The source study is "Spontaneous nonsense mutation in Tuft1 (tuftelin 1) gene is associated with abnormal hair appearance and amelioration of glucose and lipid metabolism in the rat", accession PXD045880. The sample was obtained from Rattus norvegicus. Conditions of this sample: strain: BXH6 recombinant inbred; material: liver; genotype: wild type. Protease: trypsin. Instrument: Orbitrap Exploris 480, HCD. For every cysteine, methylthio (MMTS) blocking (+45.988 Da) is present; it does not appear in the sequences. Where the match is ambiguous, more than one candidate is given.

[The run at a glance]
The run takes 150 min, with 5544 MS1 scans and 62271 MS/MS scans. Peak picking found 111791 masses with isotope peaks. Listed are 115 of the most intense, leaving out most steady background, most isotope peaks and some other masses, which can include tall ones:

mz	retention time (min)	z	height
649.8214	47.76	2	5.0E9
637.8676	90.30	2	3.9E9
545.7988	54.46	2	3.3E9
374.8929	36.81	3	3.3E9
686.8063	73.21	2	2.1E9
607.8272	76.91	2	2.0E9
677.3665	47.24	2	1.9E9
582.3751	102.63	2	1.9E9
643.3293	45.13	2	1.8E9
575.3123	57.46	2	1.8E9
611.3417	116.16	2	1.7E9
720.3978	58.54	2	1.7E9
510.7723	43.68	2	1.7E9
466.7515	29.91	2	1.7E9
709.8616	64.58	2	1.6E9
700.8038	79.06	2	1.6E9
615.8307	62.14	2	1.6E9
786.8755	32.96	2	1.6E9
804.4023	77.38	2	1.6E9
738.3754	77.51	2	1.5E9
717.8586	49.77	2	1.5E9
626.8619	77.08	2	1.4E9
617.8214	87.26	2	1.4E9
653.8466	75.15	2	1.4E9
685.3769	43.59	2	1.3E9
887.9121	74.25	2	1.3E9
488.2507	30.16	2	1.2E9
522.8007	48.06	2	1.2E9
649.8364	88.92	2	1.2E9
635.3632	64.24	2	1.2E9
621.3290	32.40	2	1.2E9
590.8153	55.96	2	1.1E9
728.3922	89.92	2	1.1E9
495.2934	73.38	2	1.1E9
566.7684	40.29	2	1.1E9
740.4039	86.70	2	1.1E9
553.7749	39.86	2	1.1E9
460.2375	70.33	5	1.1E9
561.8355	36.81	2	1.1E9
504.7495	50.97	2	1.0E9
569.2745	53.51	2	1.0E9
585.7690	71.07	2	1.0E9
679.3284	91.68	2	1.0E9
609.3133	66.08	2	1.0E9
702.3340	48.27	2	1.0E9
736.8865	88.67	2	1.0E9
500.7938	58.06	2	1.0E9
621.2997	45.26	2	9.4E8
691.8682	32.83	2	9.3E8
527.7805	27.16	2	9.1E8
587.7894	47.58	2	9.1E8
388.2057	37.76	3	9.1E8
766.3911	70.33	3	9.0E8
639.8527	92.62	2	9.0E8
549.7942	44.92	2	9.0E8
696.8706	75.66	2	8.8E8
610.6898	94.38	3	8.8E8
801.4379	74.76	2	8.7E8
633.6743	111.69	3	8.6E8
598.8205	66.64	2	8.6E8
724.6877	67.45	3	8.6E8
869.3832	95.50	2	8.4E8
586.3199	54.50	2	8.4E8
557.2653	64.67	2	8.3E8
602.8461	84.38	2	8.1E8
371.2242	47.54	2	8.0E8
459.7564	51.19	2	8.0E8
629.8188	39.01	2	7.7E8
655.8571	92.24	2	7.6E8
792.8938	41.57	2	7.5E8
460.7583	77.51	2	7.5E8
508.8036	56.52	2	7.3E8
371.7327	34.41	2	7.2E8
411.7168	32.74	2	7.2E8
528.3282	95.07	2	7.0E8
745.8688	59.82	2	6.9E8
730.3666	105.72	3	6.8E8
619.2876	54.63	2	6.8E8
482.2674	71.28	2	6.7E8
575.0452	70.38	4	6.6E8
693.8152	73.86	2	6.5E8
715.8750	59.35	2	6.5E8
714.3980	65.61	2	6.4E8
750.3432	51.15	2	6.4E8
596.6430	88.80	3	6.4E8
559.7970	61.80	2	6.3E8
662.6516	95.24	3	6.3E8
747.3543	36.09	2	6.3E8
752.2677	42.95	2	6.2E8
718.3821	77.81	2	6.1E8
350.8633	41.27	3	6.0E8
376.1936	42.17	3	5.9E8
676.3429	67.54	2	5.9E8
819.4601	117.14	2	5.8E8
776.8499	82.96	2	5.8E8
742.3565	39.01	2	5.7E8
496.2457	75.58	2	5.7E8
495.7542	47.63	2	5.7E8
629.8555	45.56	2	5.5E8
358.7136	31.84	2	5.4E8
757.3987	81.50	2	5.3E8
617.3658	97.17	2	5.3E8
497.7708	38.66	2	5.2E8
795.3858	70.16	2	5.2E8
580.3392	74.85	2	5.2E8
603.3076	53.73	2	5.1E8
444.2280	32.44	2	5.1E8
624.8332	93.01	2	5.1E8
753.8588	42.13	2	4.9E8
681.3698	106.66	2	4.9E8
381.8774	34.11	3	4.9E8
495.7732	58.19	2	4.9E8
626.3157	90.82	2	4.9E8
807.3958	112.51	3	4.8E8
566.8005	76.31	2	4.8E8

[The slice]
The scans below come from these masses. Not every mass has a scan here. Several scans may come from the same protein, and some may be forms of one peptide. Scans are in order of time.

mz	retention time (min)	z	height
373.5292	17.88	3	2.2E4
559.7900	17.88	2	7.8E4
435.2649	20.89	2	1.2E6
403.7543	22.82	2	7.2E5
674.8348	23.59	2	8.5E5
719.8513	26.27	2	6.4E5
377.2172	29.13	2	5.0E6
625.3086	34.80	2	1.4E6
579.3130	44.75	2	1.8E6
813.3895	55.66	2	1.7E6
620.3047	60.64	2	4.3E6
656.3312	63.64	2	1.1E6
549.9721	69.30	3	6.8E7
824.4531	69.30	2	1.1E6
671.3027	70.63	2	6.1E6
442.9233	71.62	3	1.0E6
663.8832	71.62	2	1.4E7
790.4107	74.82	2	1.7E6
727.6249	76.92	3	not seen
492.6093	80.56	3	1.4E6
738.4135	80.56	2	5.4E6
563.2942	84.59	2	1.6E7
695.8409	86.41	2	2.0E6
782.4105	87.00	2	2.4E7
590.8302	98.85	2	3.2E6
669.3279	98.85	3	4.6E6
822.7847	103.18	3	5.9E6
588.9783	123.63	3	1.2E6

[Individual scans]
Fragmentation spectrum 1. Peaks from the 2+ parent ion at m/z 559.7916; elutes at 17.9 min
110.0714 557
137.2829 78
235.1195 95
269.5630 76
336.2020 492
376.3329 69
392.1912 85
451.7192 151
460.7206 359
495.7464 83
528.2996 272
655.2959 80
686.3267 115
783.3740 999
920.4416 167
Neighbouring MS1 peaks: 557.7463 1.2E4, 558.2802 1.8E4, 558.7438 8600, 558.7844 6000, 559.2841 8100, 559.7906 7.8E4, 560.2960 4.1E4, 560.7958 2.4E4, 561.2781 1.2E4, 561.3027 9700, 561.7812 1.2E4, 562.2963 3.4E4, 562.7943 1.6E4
Labelled peaks: 110.0714 H immonium, 235.1195 internal HP, 336.2020 b_3, 392.1912 y_6++, 460.7206 y_7++, 686.3267 y_5, 783.3740 y_6, 920.4416 y_7
Putative IDs:
* VVHPHRPCK: 90%

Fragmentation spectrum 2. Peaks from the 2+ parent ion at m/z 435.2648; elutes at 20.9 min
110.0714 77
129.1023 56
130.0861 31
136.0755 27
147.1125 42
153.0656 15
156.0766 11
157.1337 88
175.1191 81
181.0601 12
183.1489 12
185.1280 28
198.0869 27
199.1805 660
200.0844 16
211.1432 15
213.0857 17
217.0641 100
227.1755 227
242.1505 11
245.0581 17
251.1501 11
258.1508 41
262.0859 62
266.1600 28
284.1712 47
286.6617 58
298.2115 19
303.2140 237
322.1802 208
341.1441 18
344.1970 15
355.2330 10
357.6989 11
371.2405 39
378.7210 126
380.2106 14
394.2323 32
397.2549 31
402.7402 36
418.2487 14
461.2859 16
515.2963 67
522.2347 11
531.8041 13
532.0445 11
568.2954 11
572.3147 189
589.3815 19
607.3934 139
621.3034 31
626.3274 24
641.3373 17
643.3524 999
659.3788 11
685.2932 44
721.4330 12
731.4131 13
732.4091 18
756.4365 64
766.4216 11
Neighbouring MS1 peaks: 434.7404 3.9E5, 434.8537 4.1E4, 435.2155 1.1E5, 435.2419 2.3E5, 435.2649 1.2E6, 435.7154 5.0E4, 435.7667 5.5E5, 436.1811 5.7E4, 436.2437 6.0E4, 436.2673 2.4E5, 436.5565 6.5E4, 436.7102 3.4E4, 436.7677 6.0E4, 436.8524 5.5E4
Labelled peaks: 157.1337 internal IA-CO, 175.1191 y_1, 185.1280 internal IA, 199.1805 a_2, 213.0857 internal PD, 227.1755 b_2, 242.1505 internal IAG, 258.1508 y_4++, 286.6617 y_5++, 298.2115 b_3, 303.2140 y_2, 322.1802 y_6++, 341.1441 internal AGPD, 355.2330 b_4, 378.7210 y_7++, 515.2963 y_4, 572.3147 y_5, 626.3274 y_6-NH3, 643.3524 y_6, 756.4365 y_7
Putative IDs:
* LIAGPDKR: 99%

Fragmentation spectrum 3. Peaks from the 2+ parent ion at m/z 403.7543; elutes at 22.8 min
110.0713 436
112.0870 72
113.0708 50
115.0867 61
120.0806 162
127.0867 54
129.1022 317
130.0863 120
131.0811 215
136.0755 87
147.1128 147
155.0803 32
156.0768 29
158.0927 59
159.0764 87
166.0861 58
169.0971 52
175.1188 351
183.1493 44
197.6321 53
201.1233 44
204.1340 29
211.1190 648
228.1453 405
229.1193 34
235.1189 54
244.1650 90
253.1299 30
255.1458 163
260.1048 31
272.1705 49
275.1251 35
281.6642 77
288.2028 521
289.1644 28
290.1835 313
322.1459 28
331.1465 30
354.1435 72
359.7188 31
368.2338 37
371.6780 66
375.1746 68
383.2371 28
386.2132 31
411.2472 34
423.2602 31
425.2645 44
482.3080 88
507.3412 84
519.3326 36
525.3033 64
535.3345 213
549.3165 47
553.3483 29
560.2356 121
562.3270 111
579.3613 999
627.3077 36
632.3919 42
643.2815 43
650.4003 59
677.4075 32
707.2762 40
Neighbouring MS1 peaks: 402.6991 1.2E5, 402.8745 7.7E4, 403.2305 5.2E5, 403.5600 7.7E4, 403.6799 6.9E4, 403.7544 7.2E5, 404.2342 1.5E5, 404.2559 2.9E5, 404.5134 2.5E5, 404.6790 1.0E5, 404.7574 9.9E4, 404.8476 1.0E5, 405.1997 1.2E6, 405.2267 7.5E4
Labelled peaks: 112.0870 R-NH3 immonium, 158.0927 y_1-NH3, 169.0971 internal AP, 175.1188 y_1, 211.1190 b_2-NH3, 228.1453 b_2, 255.1458 y_2-NH3, 272.1705 y_2, 290.1835 y_5++, 482.3080 y_4, 507.3412 a_5, 535.3345 b_5, 579.3613 y_5, 632.3919 b_6, 650.4003 y_6
Putative IDs:
* RAPLPPR: 80%
* RAPPLPR: 5%
These differ by one swap of neighbours.

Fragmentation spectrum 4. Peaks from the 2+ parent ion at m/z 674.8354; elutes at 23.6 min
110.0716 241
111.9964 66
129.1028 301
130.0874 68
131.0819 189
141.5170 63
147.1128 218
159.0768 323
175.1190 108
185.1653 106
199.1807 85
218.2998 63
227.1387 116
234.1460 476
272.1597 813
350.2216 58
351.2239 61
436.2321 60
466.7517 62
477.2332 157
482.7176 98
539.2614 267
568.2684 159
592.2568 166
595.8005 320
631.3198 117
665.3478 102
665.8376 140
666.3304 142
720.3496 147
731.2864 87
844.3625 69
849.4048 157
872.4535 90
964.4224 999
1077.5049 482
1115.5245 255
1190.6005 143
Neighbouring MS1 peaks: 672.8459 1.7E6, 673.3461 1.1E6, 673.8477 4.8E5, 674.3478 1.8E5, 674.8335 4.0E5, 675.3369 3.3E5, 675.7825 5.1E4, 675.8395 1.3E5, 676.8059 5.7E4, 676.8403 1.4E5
Labelled peaks: 129.1028 y_1-H2O, 130.0874 y_1-NH3, 131.0819 a_2, 147.1128 y_1, 159.0768 b_2, 234.1460 y_2, 272.1597 b_3, 477.2332 y_4, 482.7176 y_8++, 539.2614 y_9++, 592.2568 y_5, 595.8005 y_10++, 631.3198 y_11++, 665.8376 p-H2O++, 666.3304 p-NH3++, 720.3496 y_6, 849.4048 y_7, 964.4224 y_8, 1077.5049 y_9, 1115.5245 b_10, 1190.6005 y_10
Putative IDs:
* SALIDEKDQDSK: 99%

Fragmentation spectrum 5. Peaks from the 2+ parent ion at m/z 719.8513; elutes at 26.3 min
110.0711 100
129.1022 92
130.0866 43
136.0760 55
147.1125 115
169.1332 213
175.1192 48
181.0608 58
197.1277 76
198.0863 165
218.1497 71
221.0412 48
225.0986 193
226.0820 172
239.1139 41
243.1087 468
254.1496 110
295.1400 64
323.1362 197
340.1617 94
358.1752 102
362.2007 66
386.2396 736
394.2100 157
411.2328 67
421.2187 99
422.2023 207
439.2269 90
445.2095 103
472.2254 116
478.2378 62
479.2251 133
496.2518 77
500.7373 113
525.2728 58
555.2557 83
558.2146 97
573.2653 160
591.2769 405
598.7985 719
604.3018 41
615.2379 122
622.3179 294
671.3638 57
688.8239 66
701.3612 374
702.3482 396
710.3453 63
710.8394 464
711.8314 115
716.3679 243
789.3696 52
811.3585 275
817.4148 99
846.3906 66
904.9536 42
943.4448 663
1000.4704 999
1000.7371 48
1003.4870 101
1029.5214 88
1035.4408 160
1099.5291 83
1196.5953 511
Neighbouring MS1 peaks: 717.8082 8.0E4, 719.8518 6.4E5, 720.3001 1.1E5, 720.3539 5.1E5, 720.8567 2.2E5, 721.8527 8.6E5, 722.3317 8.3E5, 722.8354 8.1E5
Labelled peaks: 129.1022 y_1-H2O, 130.0866 y_1-NH3, 147.1125 y_1, 169.1332 internal PV-CO, 197.1277 internal PV, 218.1497 y_2, 225.0986 b_2-H2O, 226.0820 b_2-NH3, 243.1087 b_2, 254.1496 internal PVG, 323.1362 b_3-NH3, 340.1617 b_3, 386.2396 y_4, 411.2328 a_4, 421.2187 b_4-H2O, 422.2023 b_4-NH3, 439.2269 b_4, 472.2254 y_11++, 478.2378 b_5-H2O, 479.2251 b_5-NH3, 496.2518 b_5, 500.7373 y_12++, 598.7985 y_14++, 702.3482 y_8, 710.8394 p-H2O++, 789.3696 y_9, 846.3906 y_10, 943.4448 y_11, 1000.4704 y_12, 1035.4408 b_12-H2O, 1099.5291 y_13, 1196.5953 y_14
Putative IDs:
* QNPVGPGSSGGDPAAK: 99%

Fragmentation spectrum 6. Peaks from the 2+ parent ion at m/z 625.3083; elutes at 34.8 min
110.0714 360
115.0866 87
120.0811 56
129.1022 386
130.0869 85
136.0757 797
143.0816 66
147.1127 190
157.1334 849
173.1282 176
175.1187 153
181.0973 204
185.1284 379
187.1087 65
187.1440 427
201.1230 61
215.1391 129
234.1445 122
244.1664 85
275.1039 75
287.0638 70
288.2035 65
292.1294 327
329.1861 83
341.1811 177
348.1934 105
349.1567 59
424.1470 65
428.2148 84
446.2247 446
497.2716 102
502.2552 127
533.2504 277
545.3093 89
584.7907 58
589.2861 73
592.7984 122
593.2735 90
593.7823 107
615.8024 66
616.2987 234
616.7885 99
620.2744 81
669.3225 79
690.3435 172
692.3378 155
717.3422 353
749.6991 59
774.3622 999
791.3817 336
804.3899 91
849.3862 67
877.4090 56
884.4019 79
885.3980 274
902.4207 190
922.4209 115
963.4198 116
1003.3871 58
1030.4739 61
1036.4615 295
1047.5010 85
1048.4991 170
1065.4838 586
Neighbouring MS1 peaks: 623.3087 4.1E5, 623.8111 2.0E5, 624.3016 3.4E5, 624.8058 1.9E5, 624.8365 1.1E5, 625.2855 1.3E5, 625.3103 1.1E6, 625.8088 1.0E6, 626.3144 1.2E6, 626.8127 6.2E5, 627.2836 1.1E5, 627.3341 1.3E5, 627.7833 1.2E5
Labelled peaks: 136.0757 Y immonium, 157.1334 a_2, 185.1284 b_2, 234.1445 y_2, 292.1294 internal YQ, 341.1811 internal PDK, 348.1934 b_3, 428.2148 y_4-H2O, 446.2247 y_4, 616.2987 p-H2O++, 616.7885 p-NH3++, 717.3422 y_7, 774.3622 y_8, 804.3899 b_8, 885.3980 y_9-NH3, 902.4207 y_9, 1065.4838 y_10
Putative IDs:
* AIYQGPSSPDKS: 99%

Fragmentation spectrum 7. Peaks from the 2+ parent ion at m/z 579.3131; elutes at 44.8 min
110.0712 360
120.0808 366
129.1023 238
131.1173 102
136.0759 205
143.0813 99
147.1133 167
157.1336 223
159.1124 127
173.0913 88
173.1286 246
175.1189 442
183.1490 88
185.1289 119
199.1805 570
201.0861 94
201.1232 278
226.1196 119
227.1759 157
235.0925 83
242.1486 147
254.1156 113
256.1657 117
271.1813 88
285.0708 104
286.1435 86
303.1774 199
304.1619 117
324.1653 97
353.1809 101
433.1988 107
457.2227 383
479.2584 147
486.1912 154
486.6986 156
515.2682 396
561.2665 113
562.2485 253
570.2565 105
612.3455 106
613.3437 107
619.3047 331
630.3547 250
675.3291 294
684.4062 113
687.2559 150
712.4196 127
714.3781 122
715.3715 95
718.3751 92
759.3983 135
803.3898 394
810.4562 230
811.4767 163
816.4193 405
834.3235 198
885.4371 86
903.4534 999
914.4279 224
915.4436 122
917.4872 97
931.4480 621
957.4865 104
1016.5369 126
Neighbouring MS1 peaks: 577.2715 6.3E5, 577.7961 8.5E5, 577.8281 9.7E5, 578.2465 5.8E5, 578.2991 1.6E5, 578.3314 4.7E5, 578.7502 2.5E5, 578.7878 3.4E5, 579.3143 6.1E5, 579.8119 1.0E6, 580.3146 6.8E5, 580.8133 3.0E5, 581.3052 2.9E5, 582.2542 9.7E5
Labelled peaks: 175.1189 y_1, 199.1805 a_2, 227.1759 b_2, 304.1619 y_2, 457.2227 y_7-H2O++, 562.2485 y_4, 675.3291 y_5, 803.3898 y_6, 914.4279 y_7-NH3, 931.4480 y_7
Putative IDs:
* LIQQLEEER: 99%

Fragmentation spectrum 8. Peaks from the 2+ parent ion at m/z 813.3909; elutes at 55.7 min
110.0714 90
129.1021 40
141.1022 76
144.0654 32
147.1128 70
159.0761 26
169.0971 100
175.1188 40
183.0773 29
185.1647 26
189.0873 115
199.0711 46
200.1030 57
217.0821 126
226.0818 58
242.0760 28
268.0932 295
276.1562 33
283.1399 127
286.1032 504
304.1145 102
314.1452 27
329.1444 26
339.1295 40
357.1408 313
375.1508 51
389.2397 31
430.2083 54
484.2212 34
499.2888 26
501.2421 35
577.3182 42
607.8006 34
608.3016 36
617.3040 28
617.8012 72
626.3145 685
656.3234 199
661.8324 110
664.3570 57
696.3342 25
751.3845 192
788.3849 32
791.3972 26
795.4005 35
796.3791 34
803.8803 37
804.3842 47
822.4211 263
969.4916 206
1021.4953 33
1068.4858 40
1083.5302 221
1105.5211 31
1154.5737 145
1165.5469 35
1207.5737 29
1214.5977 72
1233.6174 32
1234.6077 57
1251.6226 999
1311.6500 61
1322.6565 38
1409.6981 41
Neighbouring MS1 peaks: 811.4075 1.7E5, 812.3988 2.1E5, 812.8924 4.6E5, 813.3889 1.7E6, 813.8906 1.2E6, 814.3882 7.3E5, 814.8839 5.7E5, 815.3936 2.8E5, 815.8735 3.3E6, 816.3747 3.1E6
Labelled peaks: 129.1021 y_1-H2O, 141.1022 internal AP-CO, 147.1128 y_1, 159.0761 internal SA, 169.0971 internal AP, 189.0873 a_2, 199.0711 b_2-H2O, 217.0821 b_2, 276.1562 y_2, 283.1399 internal PAN, 286.1032 b_3-H2O, 304.1145 b_3, 357.1408 b_4-H2O, 375.1508 b_4, 389.2397 y_3, 430.2083 internal PANF, 501.2421 internal PANFA, 577.3182 y_5, 617.3040 y_12-H2O++, 617.8012 y_12-NH3++, 626.3145 y_12++, 661.8324 y_13++, 664.3570 y_6, 751.3845 y_7, 804.3842 p-H2O++, 822.4211 y_8, 969.4916 y_9, 1083.5302 y_10, 1154.5737 y_11, 1233.6174 y_12-H2O, 1234.6077 y_12-NH3, 1251.6226 y_12, 1322.6565 y_13, 1409.6981 y_14
Putative IDs:
* DTSAPANFASSSTLEK: 99%

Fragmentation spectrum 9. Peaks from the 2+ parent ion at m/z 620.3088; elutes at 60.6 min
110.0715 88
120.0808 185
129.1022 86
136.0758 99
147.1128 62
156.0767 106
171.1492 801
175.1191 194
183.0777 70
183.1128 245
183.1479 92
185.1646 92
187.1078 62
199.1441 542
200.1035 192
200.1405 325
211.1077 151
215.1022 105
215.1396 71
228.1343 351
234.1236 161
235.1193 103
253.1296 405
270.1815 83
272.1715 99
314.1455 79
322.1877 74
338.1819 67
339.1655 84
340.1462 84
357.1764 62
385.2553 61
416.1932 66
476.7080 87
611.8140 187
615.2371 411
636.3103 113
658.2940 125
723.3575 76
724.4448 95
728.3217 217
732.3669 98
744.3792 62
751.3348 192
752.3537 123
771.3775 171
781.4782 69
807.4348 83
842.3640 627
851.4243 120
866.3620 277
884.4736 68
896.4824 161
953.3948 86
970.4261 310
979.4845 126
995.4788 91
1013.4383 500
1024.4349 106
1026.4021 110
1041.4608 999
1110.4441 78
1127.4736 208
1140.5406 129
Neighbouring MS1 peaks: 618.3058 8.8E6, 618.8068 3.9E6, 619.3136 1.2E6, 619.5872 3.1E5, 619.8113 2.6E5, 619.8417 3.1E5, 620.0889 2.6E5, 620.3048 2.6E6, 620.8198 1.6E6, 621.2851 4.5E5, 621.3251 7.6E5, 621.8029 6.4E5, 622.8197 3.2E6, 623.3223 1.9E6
Labelled peaks: 136.0758 Y immonium, 171.1492 a_2, 175.1191 y_1, 199.1441 b_2, 200.1035 internal AQ, 200.1405 internal NI-CO, 228.1343 internal NI, 270.1815 b_3, 314.1455 internal AQN, 338.1819 y_2, 615.2371 y_4, 728.3217 y_5, 842.3640 y_6, 953.3948 y_7-NH3, 970.4261 y_7, 1024.4349 y_8-NH3, 1041.4608 y_8
Putative IDs:
* VVAQNICQYR: 90%

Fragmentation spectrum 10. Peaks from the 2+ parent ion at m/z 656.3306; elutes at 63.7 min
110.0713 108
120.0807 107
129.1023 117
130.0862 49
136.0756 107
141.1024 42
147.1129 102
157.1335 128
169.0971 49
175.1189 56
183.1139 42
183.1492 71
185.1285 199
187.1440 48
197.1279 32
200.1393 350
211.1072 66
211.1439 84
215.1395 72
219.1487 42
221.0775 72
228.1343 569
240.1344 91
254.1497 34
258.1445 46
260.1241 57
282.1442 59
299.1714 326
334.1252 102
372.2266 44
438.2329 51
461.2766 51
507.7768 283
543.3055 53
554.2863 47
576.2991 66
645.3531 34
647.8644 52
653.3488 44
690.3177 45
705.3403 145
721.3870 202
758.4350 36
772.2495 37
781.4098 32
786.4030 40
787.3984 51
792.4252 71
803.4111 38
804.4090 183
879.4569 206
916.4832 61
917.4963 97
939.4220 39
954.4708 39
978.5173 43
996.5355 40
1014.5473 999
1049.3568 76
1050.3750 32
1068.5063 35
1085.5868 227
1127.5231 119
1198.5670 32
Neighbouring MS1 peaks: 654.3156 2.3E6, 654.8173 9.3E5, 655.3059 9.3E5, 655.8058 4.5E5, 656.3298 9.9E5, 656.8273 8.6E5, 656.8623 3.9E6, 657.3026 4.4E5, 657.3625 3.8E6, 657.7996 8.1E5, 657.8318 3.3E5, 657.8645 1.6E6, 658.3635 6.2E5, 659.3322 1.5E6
Labelled peaks: 129.1023 y_1-H2O, 130.0862 y_1-NH3, 136.0756 Y immonium, 147.1129 y_1, 157.1335 a_2, 185.1285 b_2, 258.1445 y_2-NH3, 334.1252 b_3, 438.2329 y_3, 721.3870 y_6, 792.4252 y_7, 879.4569 y_8, 978.5173 y_9, 1127.5231 y_10, 1198.5670 y_11
Putative IDs:
* IACVSAPSVYQK: 99%
Likely co-fragmented peptide: NLAPLVEDVQSK, 2+, precursor 656.86. Ions: 228.1343 b_2, 299.1714 b_3, 576.2991 y_5, 705.3403 y_6, 804.4090 y_7, 917.4963 y_8, 1014.5473 y_9, 1085.5868 y_10

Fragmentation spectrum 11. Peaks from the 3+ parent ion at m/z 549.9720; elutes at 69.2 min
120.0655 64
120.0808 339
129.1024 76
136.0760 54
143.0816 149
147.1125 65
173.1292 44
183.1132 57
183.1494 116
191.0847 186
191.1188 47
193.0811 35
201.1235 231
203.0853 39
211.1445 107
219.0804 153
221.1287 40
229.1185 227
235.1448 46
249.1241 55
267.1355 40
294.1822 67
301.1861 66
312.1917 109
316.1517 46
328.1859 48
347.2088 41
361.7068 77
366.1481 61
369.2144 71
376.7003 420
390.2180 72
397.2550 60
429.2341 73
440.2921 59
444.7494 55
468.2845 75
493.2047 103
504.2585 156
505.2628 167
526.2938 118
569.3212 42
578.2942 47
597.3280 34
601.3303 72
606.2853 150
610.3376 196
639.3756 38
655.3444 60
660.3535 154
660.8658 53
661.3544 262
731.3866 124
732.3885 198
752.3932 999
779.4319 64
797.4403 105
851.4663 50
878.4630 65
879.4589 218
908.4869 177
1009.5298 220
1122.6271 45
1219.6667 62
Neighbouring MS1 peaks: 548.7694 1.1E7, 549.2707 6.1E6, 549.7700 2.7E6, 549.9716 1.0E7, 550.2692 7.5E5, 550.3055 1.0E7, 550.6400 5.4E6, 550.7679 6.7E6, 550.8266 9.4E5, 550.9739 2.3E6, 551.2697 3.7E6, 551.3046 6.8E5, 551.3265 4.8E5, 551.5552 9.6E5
Labelled peaks: 129.1024 y_1-H2O, 147.1125 y_1, 183.1494 internal PL-CO, 201.1235 a_2, 211.1445 internal PL, 229.1185 b_2, 294.1822 internal TPL-H2O, 312.1917 internal TPL, 316.1517 internal DVT, 328.1859 b_3, 369.2144 internal PLTG, 376.7003 y_6++, 397.2550 y_3, 429.2341 b_4, 468.2845 internal PLTGV, 493.2047 internal PEEH, 505.2628 y_9++, 526.2938 b_5, 601.3303 y_11-H2O++, 606.2853 internal PEEHI, 610.3376 y_11++, 639.3756 b_6, 655.3444 y_5, 660.8658 y_12++, 752.3932 y_6, 779.4319 b_8-H2O, 797.4403 b_8, 851.4663 y_7, 908.4869 y_8, 1009.5298 y_9, 1122.6271 y_10, 1219.6667 y_11
Putative IDs:
* LDVTPLTGVPEEHIK: 99%

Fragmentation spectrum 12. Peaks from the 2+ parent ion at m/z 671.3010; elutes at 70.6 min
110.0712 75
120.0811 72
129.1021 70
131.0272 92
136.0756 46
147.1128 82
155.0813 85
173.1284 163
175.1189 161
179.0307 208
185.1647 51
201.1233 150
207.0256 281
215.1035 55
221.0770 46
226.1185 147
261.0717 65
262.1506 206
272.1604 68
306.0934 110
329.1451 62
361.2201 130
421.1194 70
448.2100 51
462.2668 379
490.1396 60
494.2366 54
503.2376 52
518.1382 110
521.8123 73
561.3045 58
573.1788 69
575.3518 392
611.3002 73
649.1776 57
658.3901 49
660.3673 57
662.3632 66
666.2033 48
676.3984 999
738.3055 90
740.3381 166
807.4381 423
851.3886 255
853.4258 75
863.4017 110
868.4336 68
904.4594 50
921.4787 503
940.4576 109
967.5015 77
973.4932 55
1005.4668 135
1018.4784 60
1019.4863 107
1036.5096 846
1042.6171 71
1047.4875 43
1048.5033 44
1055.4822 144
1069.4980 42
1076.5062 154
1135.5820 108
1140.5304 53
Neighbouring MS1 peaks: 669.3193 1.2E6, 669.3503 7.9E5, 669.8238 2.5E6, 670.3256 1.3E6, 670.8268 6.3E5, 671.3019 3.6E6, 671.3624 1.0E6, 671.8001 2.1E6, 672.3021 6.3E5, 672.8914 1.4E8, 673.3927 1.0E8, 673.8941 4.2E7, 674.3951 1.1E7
Labelled peaks: 173.1284 internal TV-CO, 175.1189 y_1, 179.0307 a_2, 201.1233 internal TV, 207.0256 b_2, 215.1035 internal VD, 262.1506 y_2, 306.0934 b_3, 329.1451 internal VDN, 361.2201 y_3, 421.1194 b_4, 462.2668 y_4, 518.1382 b_5-NH3, 575.3518 y_5, 649.1776 b_6-NH3, 658.3901 y_6-H2O, 666.2033 b_6, 676.3984 y_6, 807.4381 y_7, 904.4594 y_8-NH3, 921.4787 y_8, 1019.4863 y_9-NH3, 1036.5096 y_9, 1135.5820 y_10
Putative IDs:
* GCVDNMTLTVSR: 99%

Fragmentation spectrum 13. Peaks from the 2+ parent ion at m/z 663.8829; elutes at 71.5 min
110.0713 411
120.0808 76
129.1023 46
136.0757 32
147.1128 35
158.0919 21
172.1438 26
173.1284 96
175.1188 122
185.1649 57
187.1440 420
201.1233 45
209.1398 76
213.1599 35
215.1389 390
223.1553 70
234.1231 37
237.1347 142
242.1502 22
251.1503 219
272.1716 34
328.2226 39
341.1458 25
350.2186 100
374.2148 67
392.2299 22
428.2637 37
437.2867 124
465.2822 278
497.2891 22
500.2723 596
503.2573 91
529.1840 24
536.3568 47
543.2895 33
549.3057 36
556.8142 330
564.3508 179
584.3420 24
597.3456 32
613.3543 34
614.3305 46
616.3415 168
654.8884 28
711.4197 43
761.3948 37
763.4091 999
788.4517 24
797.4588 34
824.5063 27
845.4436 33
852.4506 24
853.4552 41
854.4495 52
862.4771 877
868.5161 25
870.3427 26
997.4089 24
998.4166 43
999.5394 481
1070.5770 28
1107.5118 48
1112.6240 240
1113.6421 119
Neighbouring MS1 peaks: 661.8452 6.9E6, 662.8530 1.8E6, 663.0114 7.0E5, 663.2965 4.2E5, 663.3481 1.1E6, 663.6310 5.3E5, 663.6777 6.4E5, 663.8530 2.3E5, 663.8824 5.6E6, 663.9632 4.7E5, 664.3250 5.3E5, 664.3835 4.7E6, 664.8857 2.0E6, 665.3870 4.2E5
Labelled peaks: 110.0713 H immonium, 120.0808 F immonium, 158.0919 y_1-NH3, 175.1188 y_1, 187.1440 a_2, 209.1398 internal HV-CO, 215.1389 b_2, 223.1553 internal LH-CO, 237.1347 internal HV, 251.1503 internal LH, 328.2226 b_3, 350.2186 internal LHV, 374.2148 y_3, 437.2867 a_4, 465.2822 b_4, 497.2891 internal LHVF, 500.2723 y_8++, 503.2573 y_4, 536.3568 a_5, 556.8142 y_9++, 564.3508 b_5, 613.3543 y_10++, 616.3415 y_5, 711.4197 b_6, 763.4091 y_6, 824.5063 b_7, 845.4436 y_7-NH3, 862.4771 y_7, 999.5394 y_8, 1112.6240 y_9
Putative IDs:
* TILHVFLEQAR: 99%

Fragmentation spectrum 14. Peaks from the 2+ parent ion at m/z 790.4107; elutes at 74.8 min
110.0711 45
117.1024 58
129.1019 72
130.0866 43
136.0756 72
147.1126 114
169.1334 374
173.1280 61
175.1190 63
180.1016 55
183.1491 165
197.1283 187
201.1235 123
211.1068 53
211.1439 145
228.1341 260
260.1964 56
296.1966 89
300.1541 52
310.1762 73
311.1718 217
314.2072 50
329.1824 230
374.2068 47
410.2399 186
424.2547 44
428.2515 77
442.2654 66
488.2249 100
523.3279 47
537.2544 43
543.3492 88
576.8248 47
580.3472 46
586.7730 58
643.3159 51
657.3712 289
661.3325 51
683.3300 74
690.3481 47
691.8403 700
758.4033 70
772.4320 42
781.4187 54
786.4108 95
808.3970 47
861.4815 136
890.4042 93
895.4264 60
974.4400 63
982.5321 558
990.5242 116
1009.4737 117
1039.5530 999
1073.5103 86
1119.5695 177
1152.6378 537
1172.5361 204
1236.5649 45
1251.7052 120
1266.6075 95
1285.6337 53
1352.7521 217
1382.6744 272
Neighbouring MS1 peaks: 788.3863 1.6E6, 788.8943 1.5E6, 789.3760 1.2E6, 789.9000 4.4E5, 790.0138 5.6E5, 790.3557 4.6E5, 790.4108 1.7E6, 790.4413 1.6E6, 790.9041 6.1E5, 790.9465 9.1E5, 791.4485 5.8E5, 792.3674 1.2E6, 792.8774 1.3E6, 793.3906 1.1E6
Labelled peaks: 129.1019 y_1-H2O, 130.0866 y_1-NH3, 147.1126 y_1, 173.1280 a_2, 201.1235 b_2, 260.1964 y_2, 296.1966 b_3-H2O, 314.2072 b_3, 543.3492 y_5, 690.3481 y_12++, 758.4033 p-CH4SO++, 861.4815 y_8, 990.5242 y_9, 1119.5695 y_10, 1266.6075 y_11
Putative IDs:
* VTLM(ox)EEGFNPSVIK: 90%
Likely co-fragmented peptide: VQTVLGPVEPSQLGR, 2+, precursor 790.44. Ions: 175.1190 y_1, 228.1341 b_2, 329.1824 b_3, 428.2515 b_4, 657.3712 y_6, 786.4108 y_7, 982.5321 y_9, 1039.5530 y_10, 1152.6378 y_11, 1251.7052 y_12, 1352.7521 y_13

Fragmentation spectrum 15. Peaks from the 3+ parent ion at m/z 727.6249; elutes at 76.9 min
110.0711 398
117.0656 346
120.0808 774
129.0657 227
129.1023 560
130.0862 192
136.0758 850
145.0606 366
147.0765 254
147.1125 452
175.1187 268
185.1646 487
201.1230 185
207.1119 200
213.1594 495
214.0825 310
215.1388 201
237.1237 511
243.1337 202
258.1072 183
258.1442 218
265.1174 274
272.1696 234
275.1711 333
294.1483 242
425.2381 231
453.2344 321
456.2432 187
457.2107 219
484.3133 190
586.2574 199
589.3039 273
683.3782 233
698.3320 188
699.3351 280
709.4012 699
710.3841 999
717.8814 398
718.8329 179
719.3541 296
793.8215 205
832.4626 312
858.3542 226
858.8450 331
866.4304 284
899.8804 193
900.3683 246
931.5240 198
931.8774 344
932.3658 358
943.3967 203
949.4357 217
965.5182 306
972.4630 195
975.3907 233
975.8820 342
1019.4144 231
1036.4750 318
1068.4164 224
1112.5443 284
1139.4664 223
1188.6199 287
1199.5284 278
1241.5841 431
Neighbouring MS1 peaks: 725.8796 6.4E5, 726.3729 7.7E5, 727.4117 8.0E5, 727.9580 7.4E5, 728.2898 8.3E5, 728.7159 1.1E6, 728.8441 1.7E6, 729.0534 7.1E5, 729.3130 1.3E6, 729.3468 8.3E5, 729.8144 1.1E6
Labelled peaks: 110.0711 H immonium, 117.0656 a_2, 120.0808 F immonium, 129.1023 y_1-H2O, 130.0862 y_1-NH3, 136.0758 Y immonium, 145.0606 b_2, 147.1125 y_1, 214.0825 b_3-H2O, 294.1483 y_2, 457.2107 y_3, 586.2574 y_4, 699.3351 y_5, 793.8215 y_12++, 899.8804 y_14-CH4SO++, 931.8774 y_14++, 943.3967 y_15-CH4SO++, 949.4357 y_7, 972.4630 y_8-CH4SO, 975.3907 y_15++, 1036.4750 y_8, 1199.5284 y_9
Putative IDs:
* GSSSFECTHYSSYLEYM(ox)K: 99%

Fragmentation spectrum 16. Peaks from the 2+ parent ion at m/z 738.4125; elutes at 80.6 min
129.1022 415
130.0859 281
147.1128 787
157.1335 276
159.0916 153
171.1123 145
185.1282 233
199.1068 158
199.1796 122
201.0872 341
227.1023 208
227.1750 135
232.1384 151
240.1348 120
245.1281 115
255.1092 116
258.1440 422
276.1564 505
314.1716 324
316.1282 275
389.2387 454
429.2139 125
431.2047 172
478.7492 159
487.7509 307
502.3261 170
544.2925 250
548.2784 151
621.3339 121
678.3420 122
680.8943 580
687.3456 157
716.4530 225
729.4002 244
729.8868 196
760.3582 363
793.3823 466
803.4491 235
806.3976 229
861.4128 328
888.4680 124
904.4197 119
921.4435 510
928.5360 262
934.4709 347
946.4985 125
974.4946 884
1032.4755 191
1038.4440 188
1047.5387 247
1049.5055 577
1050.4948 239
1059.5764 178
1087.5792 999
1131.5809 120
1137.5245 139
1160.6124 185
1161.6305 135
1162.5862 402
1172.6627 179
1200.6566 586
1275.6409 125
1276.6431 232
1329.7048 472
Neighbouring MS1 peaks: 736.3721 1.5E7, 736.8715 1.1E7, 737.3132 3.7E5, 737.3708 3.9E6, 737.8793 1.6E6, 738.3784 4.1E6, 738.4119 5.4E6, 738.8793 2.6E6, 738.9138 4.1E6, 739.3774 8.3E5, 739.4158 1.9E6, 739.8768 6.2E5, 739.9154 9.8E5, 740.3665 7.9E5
Labelled peaks: 129.1022 y_1-H2O, 130.0859 y_1-NH3, 147.1128 y_1, 199.1796 internal LL-CO, 227.1750 internal LL, 255.1092 b_2-NH3, 258.1440 y_2-H2O, 276.1564 y_2, 389.2387 y_3, 431.2047 b_7++, 478.7492 b_8-H2O++, 487.7509 b_8++, 502.3261 y_4, 544.2925 b_9++, 548.2784 b_4, 680.8943 y_11++, 716.4530 y_6, 729.4002 p-H2O++, 729.8868 p-NH3++, 760.3582 b_6, 861.4128 b_7, 928.5360 y_8, 946.4985 a_8, 974.4946 b_8, 1059.5764 a_9, 1087.5792 b_9, 1172.6627 a_10, 1200.6566 b_10, 1329.7048 b_11
Putative IDs:
* DRYLPDTLLLEK: 99%
Likely co-fragmented peptide: WELLQQVDTSTR, 2+, precursor 738.38. Ions: 316.1282 b_2, 429.2139 b_3, 678.3420 y_6, 806.3976 y_7, 1047.5387 y_9

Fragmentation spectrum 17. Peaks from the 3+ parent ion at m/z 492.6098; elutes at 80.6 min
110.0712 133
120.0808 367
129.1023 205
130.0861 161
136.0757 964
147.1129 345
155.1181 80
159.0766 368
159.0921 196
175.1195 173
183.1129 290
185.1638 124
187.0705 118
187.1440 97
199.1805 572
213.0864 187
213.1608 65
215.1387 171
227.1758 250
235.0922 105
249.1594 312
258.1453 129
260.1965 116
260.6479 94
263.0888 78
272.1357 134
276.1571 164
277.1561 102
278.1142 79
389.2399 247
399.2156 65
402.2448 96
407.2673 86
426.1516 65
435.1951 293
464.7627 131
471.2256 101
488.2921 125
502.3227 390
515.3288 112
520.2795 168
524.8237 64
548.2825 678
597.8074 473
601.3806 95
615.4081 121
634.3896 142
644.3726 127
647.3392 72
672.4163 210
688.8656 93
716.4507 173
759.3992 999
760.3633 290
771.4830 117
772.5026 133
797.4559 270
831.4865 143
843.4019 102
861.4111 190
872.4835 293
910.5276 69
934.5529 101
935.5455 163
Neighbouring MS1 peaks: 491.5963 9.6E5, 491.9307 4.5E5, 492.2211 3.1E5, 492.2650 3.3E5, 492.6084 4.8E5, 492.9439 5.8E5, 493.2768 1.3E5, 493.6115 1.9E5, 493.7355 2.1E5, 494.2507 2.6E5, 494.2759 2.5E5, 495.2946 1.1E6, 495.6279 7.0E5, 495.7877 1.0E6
The same neutral mass as scan 16, in a different charge state and at about the same time. Recurring here: scan 16's b_4, b_6, b_7, y_1, y_2, y_3, y_4 and y_6.
Labelled peaks: 129.1023 y_1-H2O, 130.0861 y_1-NH3, 136.0757 Y immonium, 147.1129 y_1, 258.1453 y_2-H2O, 272.1357 b_2, 276.1571 y_2, 389.2399 y_3, 435.1951 b_3, 502.3227 y_4, 548.2825 b_4, 615.4081 y_5, 716.4507 y_6, 760.3633 b_6, 831.4865 y_7, 843.4019 b_7-H2O, 861.4111 b_7, 910.5276 y_8-H2O
Putative IDs:
* DRYLPDTLLLEK: 99%
Likely co-fragmented peptide: LYCIYVAIGQKR, 3+, precursor 491.60. Ions: 175.1195 y_1, 277.1561 b_2, 426.1516 b_3, 488.2921 y_4, 601.3806 y_5, 672.4163 y_6, 771.4830 y_7, 934.5529 y_8

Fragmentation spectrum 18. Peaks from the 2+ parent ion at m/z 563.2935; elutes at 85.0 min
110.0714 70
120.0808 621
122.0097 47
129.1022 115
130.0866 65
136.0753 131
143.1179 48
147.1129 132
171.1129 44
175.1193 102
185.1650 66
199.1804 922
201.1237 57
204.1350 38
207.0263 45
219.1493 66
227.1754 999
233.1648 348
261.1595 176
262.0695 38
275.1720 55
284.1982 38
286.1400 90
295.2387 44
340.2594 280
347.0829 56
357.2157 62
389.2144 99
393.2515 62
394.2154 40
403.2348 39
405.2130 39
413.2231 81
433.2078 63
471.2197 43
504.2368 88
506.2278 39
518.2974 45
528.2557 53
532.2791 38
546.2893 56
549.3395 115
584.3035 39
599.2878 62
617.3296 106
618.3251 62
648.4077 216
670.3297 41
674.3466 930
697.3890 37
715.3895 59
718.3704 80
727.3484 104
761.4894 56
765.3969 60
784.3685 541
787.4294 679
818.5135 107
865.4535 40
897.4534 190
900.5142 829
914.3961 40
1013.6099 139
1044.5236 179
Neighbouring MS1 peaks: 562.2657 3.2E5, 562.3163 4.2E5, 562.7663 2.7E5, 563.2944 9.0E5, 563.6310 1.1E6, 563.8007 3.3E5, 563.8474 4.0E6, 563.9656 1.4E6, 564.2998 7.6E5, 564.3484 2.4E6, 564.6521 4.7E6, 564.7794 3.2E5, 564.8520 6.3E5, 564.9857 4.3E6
Labelled peaks: 120.0808 F immonium, 122.0097 a_1, 129.1022 y_1-H2O, 130.0866 y_1-NH3, 147.1129 y_1, 207.0263 b_2, 275.1720 y_5++, 347.0829 b_4-H2O, 393.2515 y_3, 549.3395 y_5, 648.4077 y_6, 761.4894 y_7, 818.5135 y_8
Putative IDs:
* CGTGIVGVFVK: 99%
Likely co-fragmented peptide: ILLLGLDNAGK, 2+, precursor 563.85. Ions: 204.1350 y_2, 227.1754 b_2, 340.2594 b_3, 389.2144 y_4, 617.3296 y_6, 674.3466 y_7, 787.4294 y_8, 900.5142 y_9

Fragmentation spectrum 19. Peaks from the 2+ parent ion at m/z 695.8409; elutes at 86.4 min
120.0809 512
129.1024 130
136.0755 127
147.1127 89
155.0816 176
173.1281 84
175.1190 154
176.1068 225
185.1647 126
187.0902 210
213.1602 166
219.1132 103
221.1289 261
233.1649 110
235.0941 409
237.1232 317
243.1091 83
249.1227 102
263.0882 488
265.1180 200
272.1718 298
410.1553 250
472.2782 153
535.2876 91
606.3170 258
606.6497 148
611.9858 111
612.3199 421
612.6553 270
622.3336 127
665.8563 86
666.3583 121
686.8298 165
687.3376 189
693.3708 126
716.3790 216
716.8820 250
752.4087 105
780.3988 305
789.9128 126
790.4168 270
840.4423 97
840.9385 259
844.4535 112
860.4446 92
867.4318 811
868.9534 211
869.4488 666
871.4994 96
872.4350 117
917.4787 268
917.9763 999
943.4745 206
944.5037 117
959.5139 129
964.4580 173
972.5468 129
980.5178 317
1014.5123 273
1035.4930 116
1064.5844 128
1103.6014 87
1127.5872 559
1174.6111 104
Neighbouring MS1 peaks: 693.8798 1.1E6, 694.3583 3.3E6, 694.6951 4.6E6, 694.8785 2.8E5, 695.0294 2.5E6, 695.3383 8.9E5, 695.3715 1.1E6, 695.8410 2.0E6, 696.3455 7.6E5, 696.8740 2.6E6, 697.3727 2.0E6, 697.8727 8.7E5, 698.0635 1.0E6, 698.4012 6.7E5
Labelled peaks: 120.0809 F immonium, 175.1190 y_1, 235.0941 a_2, 263.0882 b_2, 410.1553 b_3, 622.3336 y_5, 686.8298 p-NH3++, 687.3376 p-NH3++ 13C, 693.3708 y_6, 780.3988 y_7, 867.4318 y_8, 980.5178 y_9, 1127.5872 y_10
Putative IDs:
* MMFLSSATAFQR selected as M+1: 90%

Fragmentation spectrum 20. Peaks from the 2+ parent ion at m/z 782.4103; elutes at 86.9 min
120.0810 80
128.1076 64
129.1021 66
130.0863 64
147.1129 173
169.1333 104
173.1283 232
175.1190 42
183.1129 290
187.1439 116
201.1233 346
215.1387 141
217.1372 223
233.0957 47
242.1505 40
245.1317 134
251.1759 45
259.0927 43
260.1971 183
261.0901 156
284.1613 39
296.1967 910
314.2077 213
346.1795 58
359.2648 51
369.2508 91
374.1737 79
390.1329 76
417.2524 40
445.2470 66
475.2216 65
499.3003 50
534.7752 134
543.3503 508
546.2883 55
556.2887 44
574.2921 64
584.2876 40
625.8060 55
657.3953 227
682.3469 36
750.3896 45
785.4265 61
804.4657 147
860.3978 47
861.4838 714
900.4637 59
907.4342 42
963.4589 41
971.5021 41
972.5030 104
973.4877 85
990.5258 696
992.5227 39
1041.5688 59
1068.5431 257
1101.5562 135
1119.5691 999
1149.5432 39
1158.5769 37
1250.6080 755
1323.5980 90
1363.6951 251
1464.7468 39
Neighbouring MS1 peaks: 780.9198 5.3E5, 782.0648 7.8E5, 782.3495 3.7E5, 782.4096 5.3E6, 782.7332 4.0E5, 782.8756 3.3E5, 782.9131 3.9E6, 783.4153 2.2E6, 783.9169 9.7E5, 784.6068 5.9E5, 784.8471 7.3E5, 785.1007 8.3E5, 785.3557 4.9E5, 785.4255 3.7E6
Against scan 14, the neutral mass is about 16.00 Da lighter. The peaks in common include scan 14's b_2, b_3, y_1, y_2, y_5, y_8, y_9 and y_10. Shifted by that mass, divided by the ion's charge: that scan's y_11 to 1250.6080, y_12++ to 682.3469.
Labelled peaks: 120.0810 F immonium, 129.1021 y_1-H2O, 130.0863 y_1-NH3, 147.1129 y_1, 173.1283 a_2, 183.1129 b_2-H2O, 187.1439 internal TL-CO, 201.1233 b_2, 215.1387 internal TL, 217.1372 internal LM-CO, 233.0957 internal ME-CO, 245.1317 internal LM, 259.0927 internal EE, 260.1971 y_2, 261.0901 internal ME, 284.1613 internal PSV, 296.1967 b_3-H2O, 314.2077 b_3, 346.1795 internal TLM, 359.2648 y_3, 374.1737 internal LME, 390.1329 internal MEE, 417.2524 a_4, 445.2470 b_4, 475.2216 internal TLME, 543.3503 y_5, 574.2921 b_5, 625.8060 y_11++, 657.3953 y_6, 682.3469 y_12++, 804.4657 y_7, 861.4838 y_8, 990.5258 y_9, 1101.5562 y_10-H2O, 1119.5691 y_10, 1250.6080 y_11, 1363.6951 y_12, 1464.7468 y_13
Putative IDs:
* VTLMEEGFNPSVIK: 99%

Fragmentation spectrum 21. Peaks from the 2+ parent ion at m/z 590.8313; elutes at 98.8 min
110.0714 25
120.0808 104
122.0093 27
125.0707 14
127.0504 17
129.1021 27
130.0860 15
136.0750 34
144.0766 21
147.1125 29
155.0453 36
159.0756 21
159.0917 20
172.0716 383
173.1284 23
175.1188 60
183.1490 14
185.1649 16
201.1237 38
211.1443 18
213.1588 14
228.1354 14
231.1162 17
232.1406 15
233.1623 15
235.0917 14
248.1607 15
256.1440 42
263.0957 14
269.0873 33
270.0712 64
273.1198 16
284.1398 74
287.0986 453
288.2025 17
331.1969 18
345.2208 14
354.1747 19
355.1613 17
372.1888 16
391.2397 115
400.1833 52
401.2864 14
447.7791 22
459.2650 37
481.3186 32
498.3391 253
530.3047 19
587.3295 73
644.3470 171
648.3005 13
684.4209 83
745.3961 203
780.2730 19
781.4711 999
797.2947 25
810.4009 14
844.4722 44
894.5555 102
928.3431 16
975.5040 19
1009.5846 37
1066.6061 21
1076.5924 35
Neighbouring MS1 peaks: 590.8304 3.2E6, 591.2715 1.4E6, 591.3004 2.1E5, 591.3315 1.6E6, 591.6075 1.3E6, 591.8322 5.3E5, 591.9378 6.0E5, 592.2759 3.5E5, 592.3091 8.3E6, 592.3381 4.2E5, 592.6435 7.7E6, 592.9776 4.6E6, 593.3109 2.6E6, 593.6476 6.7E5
Labelled peaks: 144.0766 a_2, 155.0453 b_2-NH3, 159.0917 W immonium, 172.0716 b_2, 175.1188 y_1, 183.1490 internal LP-CO, 211.1443 internal LP, 256.1440 internal PW-CO, 269.0873 b_3-H2O, 270.0712 b_3-NH3, 284.1398 internal PW, 287.0986 b_3, 288.2025 y_2, 372.1888 a_4, 391.2397 y_6++, 400.1833 b_4, 401.2864 y_3, 447.7791 y_7++, 498.3391 y_4, 684.4209 y_5, 781.4711 y_6, 894.5555 y_7, 1009.5846 y_8, 1066.6061 y_9
Putative IDs:
* NGDLPWPLLR: 99%

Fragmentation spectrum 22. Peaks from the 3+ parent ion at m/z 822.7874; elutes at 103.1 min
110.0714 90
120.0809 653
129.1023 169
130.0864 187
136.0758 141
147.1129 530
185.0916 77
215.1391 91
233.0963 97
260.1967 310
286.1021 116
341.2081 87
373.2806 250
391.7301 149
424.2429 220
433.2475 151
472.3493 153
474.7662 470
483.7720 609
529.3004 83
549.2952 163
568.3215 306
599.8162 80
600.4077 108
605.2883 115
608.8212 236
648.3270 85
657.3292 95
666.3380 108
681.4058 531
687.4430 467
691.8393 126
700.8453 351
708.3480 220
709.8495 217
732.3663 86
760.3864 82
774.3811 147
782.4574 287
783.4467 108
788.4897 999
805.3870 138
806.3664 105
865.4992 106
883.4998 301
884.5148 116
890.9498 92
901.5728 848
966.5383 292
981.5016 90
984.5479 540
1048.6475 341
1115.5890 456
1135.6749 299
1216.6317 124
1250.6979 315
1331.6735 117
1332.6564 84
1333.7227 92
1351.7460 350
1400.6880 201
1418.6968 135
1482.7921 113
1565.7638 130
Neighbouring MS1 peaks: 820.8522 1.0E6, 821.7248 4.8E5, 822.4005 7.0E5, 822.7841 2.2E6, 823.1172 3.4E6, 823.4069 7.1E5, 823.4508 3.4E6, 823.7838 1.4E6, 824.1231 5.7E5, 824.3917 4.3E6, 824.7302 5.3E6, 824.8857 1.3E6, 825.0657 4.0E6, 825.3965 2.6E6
Labelled peaks: 120.0809 F immonium, 129.1023 y_1-H2O, 130.0864 y_1-NH3, 147.1129 y_1, 215.1391 internal IT, 233.0963 internal TM, 260.1967 y_2, 341.2081 b_7++, 373.2806 y_3, 391.7301 b_8++, 433.2475 b_9-H2O++, 472.3493 y_4, 483.7720 b_10-H2O++, 549.2952 b_11-H2O++, 568.3215 b_6, 599.8162 b_12-H2O++, 600.4077 y_5, 608.8212 b_12++, 657.3292 b_13-H2O++, 666.3380 b_13++, 681.4058 b_7, 687.4430 y_6, 700.8453 b_14-H2O++, 709.8495 b_14++, 774.3811 b_15-H2O++, 782.4574 b_8, 788.4897 y_7, 883.4998 b_9, 901.5728 y_8, 966.5383 b_10-H2O, 984.5479 b_10, 1048.6475 y_9, 1115.5890 b_11, 1135.6749 y_10, 1216.6317 b_12, 1250.6979 y_11, 1331.6735 b_13, 1351.7460 y_12, 1400.6880 b_14-H2O, 1418.6968 b_14, 1482.7921 y_13, 1565.7638 b_15
Putative IDs:
* RGPTGVITTTMTDSFLTSQVLLK: 99%

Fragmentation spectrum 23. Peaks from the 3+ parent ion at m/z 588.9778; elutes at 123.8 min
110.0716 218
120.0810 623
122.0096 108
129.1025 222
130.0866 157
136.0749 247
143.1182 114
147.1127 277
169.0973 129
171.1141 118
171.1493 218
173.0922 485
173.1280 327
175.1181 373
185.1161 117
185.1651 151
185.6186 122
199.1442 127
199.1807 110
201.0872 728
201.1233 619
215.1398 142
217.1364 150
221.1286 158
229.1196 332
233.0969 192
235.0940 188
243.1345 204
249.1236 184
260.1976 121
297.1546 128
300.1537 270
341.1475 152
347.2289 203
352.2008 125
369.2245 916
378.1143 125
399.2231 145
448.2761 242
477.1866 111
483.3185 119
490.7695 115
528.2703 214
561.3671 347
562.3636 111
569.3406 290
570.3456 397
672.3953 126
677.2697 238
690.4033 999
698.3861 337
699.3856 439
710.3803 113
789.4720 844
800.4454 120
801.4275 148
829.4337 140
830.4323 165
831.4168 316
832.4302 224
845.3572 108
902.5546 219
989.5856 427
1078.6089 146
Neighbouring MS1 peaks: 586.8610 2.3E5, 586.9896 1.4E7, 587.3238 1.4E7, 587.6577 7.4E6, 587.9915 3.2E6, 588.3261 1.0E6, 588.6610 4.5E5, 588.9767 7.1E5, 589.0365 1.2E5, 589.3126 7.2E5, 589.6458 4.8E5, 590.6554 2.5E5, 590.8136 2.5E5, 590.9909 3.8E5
Labelled peaks: 129.1025 y_1-H2O, 130.0866 y_1-NH3, 147.1127 y_1, 173.0922 a_2, 201.0872 b_2, 260.1976 y_2, 300.1537 b_3, 347.2289 y_3, 378.1143 internal VEC, 399.2231 b_4, 448.2761 y_4, 477.1866 internal VVEC, 528.2703 b_5, 561.3671 y_5, 672.3953 y_6-H2O, 677.2697 b_6, 690.4033 y_6, 789.4720 y_7, 845.3572 b_8-H2O, 902.5546 y_8, 989.5856 y_9
Putative IDs:
* AEVVECVSLVELTSLK: 99%

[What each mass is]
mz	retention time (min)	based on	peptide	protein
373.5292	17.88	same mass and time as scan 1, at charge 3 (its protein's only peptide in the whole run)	VVHPHRPCK	Myo1c (rests on one peptide)
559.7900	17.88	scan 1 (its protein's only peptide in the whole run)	VVHPHRPCK	Myo1c (rests on one peptide)
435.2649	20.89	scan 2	LIAGPDKR	Naprt
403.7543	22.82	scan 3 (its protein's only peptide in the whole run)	RAPLPPR (uncertain)	Derpc (or a close relative), if the peptide is right (rests on one peptide)
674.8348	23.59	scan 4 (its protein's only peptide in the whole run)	SALIDEKDQDSK	Glrx5 (rests on one peptide)
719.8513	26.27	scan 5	QNPVGPGSSGGDPAAK	Pawr
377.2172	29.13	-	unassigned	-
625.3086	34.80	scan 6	AIYQGPSSPDKS	Comt
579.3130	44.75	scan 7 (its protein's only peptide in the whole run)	LIQQLEEER	Shtn1 (rests on one peptide)
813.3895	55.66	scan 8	DTSAPANFASSSTLEK	Pawr
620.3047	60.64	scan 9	VVAQNICQYR	Ccar2
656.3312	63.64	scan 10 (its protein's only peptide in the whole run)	IACVSAPSVYQK	EEF1A lysine methyltransferase 1 (A6KHC3) (rests on one peptide)
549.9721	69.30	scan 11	LDVTPLTGVPEEHIK	Ndufs4
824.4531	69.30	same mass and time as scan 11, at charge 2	LDVTPLTGVPEEHIK	Ndufs4
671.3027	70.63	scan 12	GCVDNMTLTVSR	Pdlim1
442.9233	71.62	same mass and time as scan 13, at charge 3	TILHVFLEQAR	Slc27a2
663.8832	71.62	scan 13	TILHVFLEQAR	Slc27a2
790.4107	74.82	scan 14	VTLM(ox)EEGFNPSVIK	Slc27a2
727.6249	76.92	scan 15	GSSSFECTHYSSYLEYM(ox)K	Comt
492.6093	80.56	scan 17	DRYLPDTLLLEK	Comt
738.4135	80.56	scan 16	DRYLPDTLLLEK	Comt
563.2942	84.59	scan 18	CGTGIVGVFVK	Pdlim1
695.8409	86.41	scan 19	MMFLSSATAFQR selected as M+1	Mgst1
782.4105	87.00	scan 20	VTLMEEGFNPSVIK	Slc27a2
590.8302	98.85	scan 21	NGDLPWPLLR	Dhfr
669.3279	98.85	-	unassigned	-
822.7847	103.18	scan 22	RGPTGVITTTMTDSFLTSQVLLK	Fdxr
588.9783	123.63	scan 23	AEVVECVSLVELTSLK	Aprt

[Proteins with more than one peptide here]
- Scans 5 and 8: 2 peptides of PRKC apoptosis WT1 regulator protein (Pawr, Q62627). These scans cover residues 30-45 and 247-262 of its 332 residues.
- Scans 6, 15, 16 and 17: 3 peptides of Catechol O-methyltransferase (Comt, P22734). These scans cover residues 188-199, 228-245 and 253-264 of its 264 residues.
- Scans 12 and 18: 2 peptides of PDZ and LIM domain protein 1 (Pdlim1, P52944). These scans cover residues 72-83 and 261-271 of its 327 residues.
- Scans 13, 14 and 20: 2 peptides of Long-chain fatty acid transport protein 2 (Slc27a2, P97524). These scans cover residues 54-64 and 576-589 of its 620 residues.